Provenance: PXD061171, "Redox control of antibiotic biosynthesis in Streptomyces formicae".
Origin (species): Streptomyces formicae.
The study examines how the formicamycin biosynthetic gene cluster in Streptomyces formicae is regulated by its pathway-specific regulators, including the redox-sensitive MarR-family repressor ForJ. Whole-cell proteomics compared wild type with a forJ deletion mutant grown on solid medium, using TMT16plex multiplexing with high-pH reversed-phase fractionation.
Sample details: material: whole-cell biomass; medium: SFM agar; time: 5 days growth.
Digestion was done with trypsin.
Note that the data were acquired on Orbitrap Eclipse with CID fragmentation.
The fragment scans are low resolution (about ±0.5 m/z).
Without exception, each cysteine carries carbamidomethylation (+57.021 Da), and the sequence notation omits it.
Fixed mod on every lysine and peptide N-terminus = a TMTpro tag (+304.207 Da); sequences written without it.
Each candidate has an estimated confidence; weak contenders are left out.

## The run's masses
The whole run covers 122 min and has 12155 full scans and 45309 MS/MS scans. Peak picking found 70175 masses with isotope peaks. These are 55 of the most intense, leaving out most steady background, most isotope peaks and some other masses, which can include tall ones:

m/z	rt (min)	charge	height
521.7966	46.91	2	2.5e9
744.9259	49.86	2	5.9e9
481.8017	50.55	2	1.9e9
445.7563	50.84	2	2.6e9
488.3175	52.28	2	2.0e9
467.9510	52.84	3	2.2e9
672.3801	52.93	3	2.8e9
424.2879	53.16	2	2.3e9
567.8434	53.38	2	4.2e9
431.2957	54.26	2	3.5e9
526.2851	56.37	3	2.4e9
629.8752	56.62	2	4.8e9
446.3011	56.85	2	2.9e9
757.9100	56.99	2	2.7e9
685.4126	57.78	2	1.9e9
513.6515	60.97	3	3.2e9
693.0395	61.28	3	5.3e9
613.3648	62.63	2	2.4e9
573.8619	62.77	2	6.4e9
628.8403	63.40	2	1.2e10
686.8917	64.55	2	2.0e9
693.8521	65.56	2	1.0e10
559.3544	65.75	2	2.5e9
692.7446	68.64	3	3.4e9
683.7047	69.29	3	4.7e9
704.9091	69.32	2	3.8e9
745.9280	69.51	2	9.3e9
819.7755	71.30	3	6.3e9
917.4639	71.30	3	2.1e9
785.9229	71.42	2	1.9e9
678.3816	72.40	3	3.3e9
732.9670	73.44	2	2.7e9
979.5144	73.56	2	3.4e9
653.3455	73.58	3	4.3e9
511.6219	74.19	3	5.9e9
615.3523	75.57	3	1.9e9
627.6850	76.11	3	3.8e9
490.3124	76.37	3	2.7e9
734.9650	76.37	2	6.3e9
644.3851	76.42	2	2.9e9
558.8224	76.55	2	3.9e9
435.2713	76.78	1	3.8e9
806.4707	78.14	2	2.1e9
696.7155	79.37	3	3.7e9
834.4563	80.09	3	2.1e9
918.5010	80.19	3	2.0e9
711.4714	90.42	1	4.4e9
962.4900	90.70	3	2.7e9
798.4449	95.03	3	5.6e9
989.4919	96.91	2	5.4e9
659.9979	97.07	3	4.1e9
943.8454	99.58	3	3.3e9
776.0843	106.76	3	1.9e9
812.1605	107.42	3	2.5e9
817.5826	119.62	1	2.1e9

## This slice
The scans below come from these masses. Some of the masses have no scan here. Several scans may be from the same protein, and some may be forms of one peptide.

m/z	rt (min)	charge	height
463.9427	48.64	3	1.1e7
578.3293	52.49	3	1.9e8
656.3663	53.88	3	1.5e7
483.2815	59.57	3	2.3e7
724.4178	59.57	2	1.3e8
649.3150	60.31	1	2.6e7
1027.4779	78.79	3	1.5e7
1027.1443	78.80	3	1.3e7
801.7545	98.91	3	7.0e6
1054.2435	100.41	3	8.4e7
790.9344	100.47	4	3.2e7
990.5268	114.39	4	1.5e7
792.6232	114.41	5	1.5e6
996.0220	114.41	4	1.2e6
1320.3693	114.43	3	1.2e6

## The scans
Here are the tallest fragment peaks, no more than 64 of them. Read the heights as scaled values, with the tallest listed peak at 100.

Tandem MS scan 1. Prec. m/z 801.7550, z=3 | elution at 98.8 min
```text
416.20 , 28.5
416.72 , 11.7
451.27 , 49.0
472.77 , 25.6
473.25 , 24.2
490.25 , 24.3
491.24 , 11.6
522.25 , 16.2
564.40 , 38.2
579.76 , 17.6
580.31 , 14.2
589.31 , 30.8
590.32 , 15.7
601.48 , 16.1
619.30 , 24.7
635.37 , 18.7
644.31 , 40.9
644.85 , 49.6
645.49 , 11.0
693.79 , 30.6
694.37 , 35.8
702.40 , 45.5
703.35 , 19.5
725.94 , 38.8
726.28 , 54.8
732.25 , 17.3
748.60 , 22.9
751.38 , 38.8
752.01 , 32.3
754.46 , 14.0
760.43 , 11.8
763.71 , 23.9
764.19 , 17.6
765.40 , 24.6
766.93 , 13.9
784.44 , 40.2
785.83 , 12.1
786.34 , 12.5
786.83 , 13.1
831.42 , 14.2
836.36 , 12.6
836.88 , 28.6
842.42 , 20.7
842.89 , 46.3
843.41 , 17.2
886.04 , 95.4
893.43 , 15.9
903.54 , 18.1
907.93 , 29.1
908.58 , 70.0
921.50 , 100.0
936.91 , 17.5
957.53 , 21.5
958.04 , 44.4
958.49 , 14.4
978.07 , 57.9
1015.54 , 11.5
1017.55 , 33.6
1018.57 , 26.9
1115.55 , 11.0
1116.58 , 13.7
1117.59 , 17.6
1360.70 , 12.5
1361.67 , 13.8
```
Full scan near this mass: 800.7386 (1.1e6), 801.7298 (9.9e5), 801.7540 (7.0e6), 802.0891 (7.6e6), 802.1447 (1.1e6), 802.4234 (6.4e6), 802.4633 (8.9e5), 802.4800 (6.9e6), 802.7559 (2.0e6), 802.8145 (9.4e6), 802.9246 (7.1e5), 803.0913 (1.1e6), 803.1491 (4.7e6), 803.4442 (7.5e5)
Peak labels: 702.40: y6; 644.31: b9 2+; 751.38: b11 2+; 1017.55: y9; 589.31: y5; 693.79: b10 2+; 907.93: b14 2+; 416.20: b5 2+; 1018.57: y9 iso1; 472.77: b6 2+; 490.25: y4; 957.53: b15 2+; 842.42: b13-H2O 2+; 703.35: y6 iso1; 635.37: b9-H2O 2+; 579.76: b8 2+; 522.25: b7 2+; 590.32: y5 iso1; 831.42: b5; 1116.58: y10; 786.83: y14 2+; 1360.70: y12; 760.43: b4; 1115.55: b18 2+
Peptide call: GHNFAIVDEVDSILVDEAR
Confidence: 0.99

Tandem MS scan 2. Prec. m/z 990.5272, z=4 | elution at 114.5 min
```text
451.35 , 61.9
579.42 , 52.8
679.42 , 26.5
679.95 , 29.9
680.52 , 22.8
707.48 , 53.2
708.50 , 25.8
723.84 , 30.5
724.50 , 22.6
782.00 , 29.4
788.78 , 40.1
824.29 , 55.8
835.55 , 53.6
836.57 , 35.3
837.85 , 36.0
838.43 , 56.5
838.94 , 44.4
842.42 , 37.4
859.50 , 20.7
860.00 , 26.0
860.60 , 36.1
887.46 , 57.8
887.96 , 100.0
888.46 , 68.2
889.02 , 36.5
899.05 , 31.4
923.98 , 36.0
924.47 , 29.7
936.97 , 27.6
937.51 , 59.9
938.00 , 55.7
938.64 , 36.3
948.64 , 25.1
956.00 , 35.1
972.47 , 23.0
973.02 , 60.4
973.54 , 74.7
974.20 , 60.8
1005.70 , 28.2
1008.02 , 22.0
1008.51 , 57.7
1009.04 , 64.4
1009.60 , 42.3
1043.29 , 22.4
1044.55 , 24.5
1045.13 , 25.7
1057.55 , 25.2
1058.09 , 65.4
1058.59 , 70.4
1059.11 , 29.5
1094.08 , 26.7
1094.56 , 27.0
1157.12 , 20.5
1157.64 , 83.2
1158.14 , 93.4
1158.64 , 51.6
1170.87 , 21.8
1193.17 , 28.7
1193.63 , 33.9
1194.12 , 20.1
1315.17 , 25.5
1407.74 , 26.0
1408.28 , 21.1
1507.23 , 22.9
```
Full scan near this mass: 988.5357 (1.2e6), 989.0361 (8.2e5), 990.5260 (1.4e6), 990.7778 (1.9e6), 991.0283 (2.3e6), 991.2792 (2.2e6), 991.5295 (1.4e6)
Peak labels: 451.35: y1; 835.55: y4; 707.48: y3; 579.42: y2; 836.57: y4 iso1; 1094.08: y18 2+; 708.50: y3 iso1; 1057.55: b18 2+; 948.64: y5; 1044.55: y17 2+; 972.47: b16 2+; 1008.02: b17 2+; 859.50: y13 2+; 1157.12: b20 2+
Peptide call: AVDPEDTETLADLVVAAVQAANENAQALQQQK
Confidence: 0.90

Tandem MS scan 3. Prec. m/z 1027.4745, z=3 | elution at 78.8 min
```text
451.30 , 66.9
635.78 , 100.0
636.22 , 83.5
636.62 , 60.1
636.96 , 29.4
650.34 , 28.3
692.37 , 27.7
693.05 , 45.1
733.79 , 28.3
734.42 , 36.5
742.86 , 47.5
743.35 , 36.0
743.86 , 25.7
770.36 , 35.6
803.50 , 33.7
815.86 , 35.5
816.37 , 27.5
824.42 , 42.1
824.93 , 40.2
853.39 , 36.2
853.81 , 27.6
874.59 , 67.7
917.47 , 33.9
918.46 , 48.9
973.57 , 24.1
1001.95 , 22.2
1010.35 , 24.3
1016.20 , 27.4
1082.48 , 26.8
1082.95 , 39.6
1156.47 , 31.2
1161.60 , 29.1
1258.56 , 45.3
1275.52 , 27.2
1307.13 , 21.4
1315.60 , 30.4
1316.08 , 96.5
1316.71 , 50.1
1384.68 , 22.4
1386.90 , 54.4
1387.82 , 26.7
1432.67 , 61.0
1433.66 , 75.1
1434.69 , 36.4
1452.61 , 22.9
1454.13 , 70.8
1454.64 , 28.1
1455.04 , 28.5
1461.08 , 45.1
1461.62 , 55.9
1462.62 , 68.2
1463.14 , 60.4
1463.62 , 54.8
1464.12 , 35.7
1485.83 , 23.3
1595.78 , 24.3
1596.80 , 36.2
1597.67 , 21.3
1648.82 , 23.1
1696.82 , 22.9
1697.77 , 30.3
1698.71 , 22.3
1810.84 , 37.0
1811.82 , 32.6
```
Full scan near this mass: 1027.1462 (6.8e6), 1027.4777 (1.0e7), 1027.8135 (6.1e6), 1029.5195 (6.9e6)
Peak labels: 635.78: b7 2+; 1433.66: y12; 1454.13: b21 2+; 451.30: y3; 742.86: b9 2+; 1258.56: b18 2+ or y10-NH3; 824.42: b10 2+; 1082.95: b15 2+; 1810.84: y15; 1434.69: y12 iso1; 853.39: b11 2+; 1596.80: y13; 770.36: y6; 917.47: y7; 1811.82: y15 iso1; 1156.47: b16 2+; 1315.60: b19 2+; 1697.77: y14; 1161.60: y9; 692.37: b8 2+; 1275.52: y10; 1698.71: y14 iso1; 1597.67: y13 iso1
Peptide call: REQYNCDITYGTNN[Deamidated]EFGFDYLR
Confidence: 0.75
Alternative assignments: REQYNCDITYGTN[Deamidated]NEFGFDYLR - 0.10; REQYN[Deamidated]CDITYGTNNEFGFDYLR - 0.05

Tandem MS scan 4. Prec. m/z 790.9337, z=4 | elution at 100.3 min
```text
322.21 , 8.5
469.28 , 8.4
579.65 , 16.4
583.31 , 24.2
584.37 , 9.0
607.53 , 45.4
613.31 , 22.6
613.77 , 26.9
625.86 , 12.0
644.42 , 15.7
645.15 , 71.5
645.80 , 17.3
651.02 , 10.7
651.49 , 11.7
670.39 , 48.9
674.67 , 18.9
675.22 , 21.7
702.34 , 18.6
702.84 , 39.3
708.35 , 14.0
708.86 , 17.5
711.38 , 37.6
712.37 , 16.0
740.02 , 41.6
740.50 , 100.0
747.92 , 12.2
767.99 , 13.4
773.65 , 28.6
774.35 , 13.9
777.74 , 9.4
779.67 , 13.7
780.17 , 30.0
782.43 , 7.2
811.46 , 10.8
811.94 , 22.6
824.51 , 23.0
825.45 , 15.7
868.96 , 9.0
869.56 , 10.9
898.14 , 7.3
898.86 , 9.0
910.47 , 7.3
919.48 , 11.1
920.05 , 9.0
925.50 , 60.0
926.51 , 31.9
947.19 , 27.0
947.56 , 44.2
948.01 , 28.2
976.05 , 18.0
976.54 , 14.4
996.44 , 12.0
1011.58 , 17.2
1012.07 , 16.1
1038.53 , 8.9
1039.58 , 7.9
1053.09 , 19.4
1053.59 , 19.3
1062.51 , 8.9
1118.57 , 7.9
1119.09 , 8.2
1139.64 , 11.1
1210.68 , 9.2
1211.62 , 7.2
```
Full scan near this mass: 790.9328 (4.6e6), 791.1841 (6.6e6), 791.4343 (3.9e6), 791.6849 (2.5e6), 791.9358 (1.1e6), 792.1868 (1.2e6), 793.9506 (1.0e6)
Peak labels: 925.50: y7; 711.38: y5; 926.51: y7 iso1; 583.31: y4; 824.51: y6; 976.05: b12 2+; 1011.58: b13 2+; 712.37: y5 iso1; 825.45: y6 iso1; 747.92: b8 2+; 625.86: b6 2+; 1139.64: y9; 919.48: b11 2+; 1210.68: y10; 868.96: b10 2+; 584.37: y4 iso1; 898.86: y15 2+; 1038.53: y8; 1062.51: b14 2+; 322.21: y2; 469.28: y3; 1119.09: b15 2+; 910.47: b11-H2O 2+; 1211.62: y10 iso1
Peptide call: EGVDIKDENQTLATITLQNFFR
Confidence: 0.99

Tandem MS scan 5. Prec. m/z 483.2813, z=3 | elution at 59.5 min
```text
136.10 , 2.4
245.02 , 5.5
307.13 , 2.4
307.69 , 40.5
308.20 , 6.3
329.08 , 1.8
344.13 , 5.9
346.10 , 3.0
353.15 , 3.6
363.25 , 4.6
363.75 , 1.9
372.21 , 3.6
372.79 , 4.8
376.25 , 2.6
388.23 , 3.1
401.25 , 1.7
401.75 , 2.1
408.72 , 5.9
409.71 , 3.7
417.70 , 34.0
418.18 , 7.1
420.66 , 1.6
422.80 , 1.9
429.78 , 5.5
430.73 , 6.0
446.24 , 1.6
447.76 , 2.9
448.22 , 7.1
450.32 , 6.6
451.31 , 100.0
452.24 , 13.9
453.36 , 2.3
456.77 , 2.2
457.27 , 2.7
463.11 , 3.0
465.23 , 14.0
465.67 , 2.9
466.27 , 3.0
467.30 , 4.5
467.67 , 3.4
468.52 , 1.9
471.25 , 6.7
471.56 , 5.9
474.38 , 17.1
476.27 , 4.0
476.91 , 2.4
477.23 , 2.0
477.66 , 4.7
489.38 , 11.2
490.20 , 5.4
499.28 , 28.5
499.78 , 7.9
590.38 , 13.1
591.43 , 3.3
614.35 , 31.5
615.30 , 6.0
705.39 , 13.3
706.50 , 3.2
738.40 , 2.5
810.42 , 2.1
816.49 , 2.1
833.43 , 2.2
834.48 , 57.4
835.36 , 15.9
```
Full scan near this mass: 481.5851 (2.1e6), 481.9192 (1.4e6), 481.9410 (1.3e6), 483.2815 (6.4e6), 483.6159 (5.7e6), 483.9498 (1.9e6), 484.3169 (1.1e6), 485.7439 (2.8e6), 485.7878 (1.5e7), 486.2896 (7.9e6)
Peak labels: 451.31: y1; 834.48: b5; 307.69: y2 2+; 417.70: b5 2+; 614.35: y2; 499.28: b6 2+; 835.36: b5 iso1; 452.24: y1 iso1; 705.39: b4; 590.38: b3; 489.38: b2; 615.30: y2 iso1; 429.78: y4 2+; 591.43: b3 iso1; 706.50: b4 iso1; 376.25: b1; 136.10: immonium Y; 816.49: b5-H2O
Peptide call: ALTDEYK
Confidence: 0.99

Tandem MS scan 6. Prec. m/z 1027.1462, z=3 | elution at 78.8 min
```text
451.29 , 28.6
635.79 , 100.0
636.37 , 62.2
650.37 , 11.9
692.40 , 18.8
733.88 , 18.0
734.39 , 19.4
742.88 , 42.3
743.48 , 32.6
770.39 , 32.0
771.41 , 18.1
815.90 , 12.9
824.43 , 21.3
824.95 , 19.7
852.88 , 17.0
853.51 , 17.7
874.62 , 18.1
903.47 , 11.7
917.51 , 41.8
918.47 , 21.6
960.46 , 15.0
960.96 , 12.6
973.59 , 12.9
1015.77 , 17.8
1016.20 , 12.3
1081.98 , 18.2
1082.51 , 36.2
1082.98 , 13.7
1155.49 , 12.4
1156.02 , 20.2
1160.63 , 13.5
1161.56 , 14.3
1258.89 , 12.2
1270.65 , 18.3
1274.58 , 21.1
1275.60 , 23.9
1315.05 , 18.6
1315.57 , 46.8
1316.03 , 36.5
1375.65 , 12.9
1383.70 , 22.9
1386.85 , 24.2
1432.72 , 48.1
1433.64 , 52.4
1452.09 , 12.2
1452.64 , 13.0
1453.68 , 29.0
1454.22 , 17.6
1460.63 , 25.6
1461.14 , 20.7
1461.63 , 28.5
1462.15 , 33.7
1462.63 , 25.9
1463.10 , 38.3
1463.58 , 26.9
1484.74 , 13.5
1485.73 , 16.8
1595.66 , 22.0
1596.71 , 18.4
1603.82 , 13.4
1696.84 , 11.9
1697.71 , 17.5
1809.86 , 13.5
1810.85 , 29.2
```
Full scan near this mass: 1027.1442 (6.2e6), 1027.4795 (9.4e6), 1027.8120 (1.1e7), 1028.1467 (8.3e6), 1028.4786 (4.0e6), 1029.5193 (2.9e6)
Peak labels: 635.79: b7 2+; 1433.64: y12 iso1; 1432.72: y12; 1315.57: b19 2+; 742.88: b9 2+; 917.51: y7; 770.39: y6; 451.29: y3; 1383.70: b8; 1595.66: y13; 918.47: y7 iso1; 824.43: b10 2+; 1274.58: y10; 1156.02: b16 2+; 692.40: b8 2+; 1596.71: y13 iso1; 1270.65: b7; 1081.98: b15 2+; 771.41: y6 iso1; 852.88: b11 2+; 960.46: b13 2+; 1160.63: y9; 1809.86: y15; 1484.74: b9; 1375.65: y11; 1696.84: y14; 903.47: b12 2+
Peptide call: REQYNCDITYGTNNEFGFDYLR
Confidence: 0.99

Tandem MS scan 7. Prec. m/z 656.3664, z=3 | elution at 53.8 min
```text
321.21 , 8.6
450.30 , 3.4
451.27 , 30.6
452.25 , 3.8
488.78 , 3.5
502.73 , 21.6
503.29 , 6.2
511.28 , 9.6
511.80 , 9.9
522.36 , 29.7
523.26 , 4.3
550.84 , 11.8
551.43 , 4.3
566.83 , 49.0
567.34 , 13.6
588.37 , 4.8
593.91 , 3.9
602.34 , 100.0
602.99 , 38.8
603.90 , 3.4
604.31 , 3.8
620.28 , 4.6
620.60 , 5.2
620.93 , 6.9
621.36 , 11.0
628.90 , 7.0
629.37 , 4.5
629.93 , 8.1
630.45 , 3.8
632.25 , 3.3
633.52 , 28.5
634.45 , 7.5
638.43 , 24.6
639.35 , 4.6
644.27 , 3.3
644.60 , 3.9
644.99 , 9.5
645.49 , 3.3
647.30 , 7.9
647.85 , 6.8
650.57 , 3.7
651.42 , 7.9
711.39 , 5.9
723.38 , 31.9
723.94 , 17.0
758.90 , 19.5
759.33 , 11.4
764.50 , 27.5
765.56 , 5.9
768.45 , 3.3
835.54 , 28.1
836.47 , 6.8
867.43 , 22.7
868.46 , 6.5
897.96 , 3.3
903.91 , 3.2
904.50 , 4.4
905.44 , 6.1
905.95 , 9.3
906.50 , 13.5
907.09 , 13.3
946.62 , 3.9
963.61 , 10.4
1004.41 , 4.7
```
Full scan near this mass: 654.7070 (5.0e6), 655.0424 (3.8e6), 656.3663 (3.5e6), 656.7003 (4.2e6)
Peak labels: 602.34: b8 2+; 566.83: b7 2+; 723.38: b10 2+; 451.27: y1; 522.36: y2; 835.54: y5; 764.50: y4; 867.43: b5; 502.73: b6 2+; 758.90: b11 2+; 550.84: y7 2+; 963.61: y6; 651.42: y3; 628.90: y9 2+; 836.47: y5 iso1; 868.46: b5 iso1; 765.56: y4 iso1; 711.39: b3; 523.26: y2 iso1; 452.25: y1 iso1; 768.45: b4
Peptide call: YNEGVHQAIEAK
Confidence: 0.99

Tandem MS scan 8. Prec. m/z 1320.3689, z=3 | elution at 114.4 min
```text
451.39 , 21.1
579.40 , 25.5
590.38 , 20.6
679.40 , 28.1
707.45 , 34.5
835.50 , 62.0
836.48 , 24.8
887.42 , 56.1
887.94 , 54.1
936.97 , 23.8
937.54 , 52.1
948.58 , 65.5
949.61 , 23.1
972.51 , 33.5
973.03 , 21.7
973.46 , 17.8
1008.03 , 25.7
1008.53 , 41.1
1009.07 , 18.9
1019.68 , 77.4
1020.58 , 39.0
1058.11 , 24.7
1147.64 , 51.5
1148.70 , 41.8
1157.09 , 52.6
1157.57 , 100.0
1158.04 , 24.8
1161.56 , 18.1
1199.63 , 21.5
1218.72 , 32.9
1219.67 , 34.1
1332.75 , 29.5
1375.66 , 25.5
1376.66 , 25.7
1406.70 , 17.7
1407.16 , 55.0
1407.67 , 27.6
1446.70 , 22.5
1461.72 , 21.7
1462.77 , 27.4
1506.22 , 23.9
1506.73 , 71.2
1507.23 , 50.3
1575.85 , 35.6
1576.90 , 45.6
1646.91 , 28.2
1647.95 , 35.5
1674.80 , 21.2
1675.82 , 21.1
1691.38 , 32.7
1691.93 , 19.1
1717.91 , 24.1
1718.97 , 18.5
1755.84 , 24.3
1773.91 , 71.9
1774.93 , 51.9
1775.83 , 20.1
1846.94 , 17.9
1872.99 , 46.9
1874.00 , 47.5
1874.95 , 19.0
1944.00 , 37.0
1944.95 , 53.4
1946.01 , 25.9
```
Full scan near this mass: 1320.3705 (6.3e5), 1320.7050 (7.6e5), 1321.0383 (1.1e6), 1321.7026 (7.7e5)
The same neutral mass as scan 2, at another charge and at about the same time. Shared peaks include that scan's b16 2+, b17 2+, b20 2+, y1, y2, y3, y4 and y5.
Peak labels: 1157.57: b20 2+; 1019.68: y6; 1773.91: b14; 1506.73: b27 2+; 948.58: y5; 835.50: y4; 1407.16: b25 2+; 1944.95: y15; 1774.93: b14 iso1; 1147.64: y7; 1874.00: b15 iso1; 1872.99: b15; 1148.70: y7 iso1; 1020.58: y6 iso1; 1944.00: b16; 1575.85: y11; 1647.95: y12 iso1; 707.45: y3; 972.51: b16 2+; 1218.72: y8; 1332.75: y9; 1646.91: y12; 1946.01: y15 iso1; 1008.03: b17 2+; 1376.66: b10 iso1; 579.40: y2; 1375.66: b10; 836.48: y4 iso1; 1755.84: b14-H2O; 1717.91: y13; 936.97: b15 2+; 949.61: y5 iso1; 1446.70: b11; 1461.72: y10; 1199.63: y20 2+; 1674.80: b13; 1675.82: b13 iso1; 451.39: y1; 590.38: b3; 1718.97: y13 iso1; 1161.56: b8
Peptide call: AVDPEDTETLADLVVAAVQAANENAQALQQQK
Confidence: 0.99

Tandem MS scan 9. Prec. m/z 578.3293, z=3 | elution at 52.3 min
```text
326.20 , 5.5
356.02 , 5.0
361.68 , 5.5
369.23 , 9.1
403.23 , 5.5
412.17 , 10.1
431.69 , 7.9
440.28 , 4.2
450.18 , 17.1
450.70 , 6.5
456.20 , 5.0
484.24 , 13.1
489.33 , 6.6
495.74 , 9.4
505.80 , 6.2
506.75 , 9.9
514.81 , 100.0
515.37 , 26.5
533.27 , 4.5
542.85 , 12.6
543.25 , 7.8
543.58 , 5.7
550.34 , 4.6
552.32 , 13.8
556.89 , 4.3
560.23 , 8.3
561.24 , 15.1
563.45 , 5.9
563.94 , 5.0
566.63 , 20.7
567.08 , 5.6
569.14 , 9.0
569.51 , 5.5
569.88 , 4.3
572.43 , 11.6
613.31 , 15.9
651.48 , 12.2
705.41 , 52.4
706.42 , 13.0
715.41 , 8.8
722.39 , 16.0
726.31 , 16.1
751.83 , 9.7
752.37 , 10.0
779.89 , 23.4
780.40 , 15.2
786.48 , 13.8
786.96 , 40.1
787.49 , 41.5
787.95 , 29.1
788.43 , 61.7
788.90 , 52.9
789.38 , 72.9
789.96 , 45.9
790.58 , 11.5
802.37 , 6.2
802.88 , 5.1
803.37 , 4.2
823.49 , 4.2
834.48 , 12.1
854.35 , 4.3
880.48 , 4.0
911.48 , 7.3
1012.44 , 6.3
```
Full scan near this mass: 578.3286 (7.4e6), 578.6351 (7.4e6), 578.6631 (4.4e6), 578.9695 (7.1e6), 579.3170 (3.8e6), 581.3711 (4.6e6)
Relative to scan 5, the neutral mass is about 285.14 Da heavier. Recurring here: that scan's b2, b4 and b5. Moved by the same mass, divided by the ion's charge: that scan's y2 2+ to 450.18 (y4 2+ here).
Peak labels: 514.81: y5 2+; 705.41: b4; 779.89: b8 2+; 450.18: y4 2+; 706.42: b4 iso1; 834.48: b5; 715.41: b7 2+; 489.33: b2
Peptide call: ALTDEYKER
Confidence: 0.99

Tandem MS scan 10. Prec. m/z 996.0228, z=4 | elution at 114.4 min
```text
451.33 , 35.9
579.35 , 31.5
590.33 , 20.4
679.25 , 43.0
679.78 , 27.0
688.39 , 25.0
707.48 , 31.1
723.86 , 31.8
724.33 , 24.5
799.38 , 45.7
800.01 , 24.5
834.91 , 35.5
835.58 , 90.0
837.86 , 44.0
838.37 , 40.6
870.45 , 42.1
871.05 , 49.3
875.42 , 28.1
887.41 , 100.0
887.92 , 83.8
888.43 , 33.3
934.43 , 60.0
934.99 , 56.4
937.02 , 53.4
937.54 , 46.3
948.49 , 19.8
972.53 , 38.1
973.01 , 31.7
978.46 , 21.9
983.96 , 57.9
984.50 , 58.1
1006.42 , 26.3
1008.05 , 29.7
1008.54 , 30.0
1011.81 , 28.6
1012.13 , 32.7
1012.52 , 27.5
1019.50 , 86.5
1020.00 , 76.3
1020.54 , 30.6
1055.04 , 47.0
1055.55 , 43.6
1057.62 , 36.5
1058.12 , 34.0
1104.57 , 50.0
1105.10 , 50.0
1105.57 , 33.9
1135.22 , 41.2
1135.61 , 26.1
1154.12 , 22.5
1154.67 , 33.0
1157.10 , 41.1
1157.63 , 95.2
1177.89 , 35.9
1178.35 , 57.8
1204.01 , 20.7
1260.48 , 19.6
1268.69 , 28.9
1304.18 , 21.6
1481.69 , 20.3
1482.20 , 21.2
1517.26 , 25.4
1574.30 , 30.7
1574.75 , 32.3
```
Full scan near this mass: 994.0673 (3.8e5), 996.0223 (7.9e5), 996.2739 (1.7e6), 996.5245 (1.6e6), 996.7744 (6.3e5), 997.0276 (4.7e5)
Against scan 8, this peptide measures about 21.98 Da heavier. Recurring here: scan 8's b16 2+, b17 2+, b20 2+, y1, y2, y3, y4 and y5.
Peak labels: 835.58: y4; 1019.50: y6 or y16 2+; 1104.57: y18 2+; 1055.04: y17 2+; 1157.10: b20 2+; 972.53: b16 2+; 1057.62: b18 2+; 451.33: y1; 579.35: y2; 707.48: y3; 1008.05: b17 2+; 1517.26: b27 2+ or y26-H2O 2+; 688.39: b10 2+; 1154.12: y19 2+; 1304.18: y22 2+; 1482.20: b26 2+; 590.33: b3; 948.49: y5
Peptide call: AVDPEDTETLADLVVAAVQAANENAQALQQQK with a sodium ion in place of a proton (+21.982 Da) (unlocalised)
Confidence: 0.90

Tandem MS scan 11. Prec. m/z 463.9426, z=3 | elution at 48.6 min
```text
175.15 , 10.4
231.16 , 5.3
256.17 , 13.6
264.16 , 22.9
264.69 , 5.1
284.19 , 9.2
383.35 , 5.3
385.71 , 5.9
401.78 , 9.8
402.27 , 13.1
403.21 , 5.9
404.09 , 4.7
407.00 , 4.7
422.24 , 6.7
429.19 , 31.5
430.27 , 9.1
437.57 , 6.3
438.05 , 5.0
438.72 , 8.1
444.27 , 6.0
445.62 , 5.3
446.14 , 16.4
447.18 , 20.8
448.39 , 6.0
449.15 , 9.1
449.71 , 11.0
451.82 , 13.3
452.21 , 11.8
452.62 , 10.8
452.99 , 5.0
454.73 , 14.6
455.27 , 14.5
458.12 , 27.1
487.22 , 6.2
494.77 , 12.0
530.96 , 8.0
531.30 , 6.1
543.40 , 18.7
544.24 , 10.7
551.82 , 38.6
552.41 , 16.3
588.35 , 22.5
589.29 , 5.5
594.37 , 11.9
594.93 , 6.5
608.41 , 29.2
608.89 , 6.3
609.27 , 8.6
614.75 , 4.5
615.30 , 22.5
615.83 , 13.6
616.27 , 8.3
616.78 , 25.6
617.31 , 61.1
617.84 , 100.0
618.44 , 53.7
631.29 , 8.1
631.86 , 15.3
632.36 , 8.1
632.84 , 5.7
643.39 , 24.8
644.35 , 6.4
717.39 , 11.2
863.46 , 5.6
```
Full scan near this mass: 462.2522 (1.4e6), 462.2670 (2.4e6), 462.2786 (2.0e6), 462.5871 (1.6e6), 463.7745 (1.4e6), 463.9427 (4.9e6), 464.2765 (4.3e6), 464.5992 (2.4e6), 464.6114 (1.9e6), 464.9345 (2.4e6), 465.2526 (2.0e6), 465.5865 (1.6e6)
Peak labels: 551.82: b7 2+; 608.41: b8 2+; 458.12: p-H2O 3+; 588.35: y5; 402.27: y3; 494.77: b6 2+; 717.39: y6; 175.15: y1; 401.78: b4 2+; 531.30: y4; 589.29: y5 iso1; 231.16: b1 2+
Peptide call: RVLEGENLR
Confidence: 0.99

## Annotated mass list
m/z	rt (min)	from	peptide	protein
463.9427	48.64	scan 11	RVLEGENLR	a variant or close relative of secA
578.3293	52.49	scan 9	ALTDEYKER	secA
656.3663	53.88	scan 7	YNEGVHQAIEAK	a variant or close relative of secA
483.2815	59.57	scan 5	ALTDEYK	secA
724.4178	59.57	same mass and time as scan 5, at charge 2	ALTDEYK	secA
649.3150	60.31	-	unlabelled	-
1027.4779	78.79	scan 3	REQYNCDITYGTNN[Deamidated]EFGFDYLR (site uncertain)	secA
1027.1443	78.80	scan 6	REQYNCDITYGTNNEFGFDYLR	secA
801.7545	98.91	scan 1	GHNFAIVDEVDSILVDEAR	secA
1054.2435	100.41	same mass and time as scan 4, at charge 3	EGVDIKDENQTLATITLQNFFR	secA
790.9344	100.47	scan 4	EGVDIKDENQTLATITLQNFFR	secA
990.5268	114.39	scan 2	AVDPEDTETLADLVVAAVQAANENAQALQQQK	Nucleoid-associated protein KY5_4283 (A0A291QC68)
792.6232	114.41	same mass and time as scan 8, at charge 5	AVDPEDTETLADLVVAAVQAANENAQALQQQK	Nucleoid-associated protein KY5_4283 (A0A291QC68)
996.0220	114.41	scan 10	AVDPEDTETLADLVVAAVQAANENAQALQQQK + a sodium ion in place of a proton (+21.982 Da) (site open)	Nucleoid-associated protein KY5_4283 (A0A291QC68)
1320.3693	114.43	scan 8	AVDPEDTETLADLVVAAVQAANENAQALQQQK	Nucleoid-associated protein KY5_4283 (A0A291QC68)

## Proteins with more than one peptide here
- Scans 1, 3, 4, 5, 6, 7, 9 and 11: 7 peptides of Protein translocase subunit SecA (secA, A0A291Q9L4) or of its close relatives.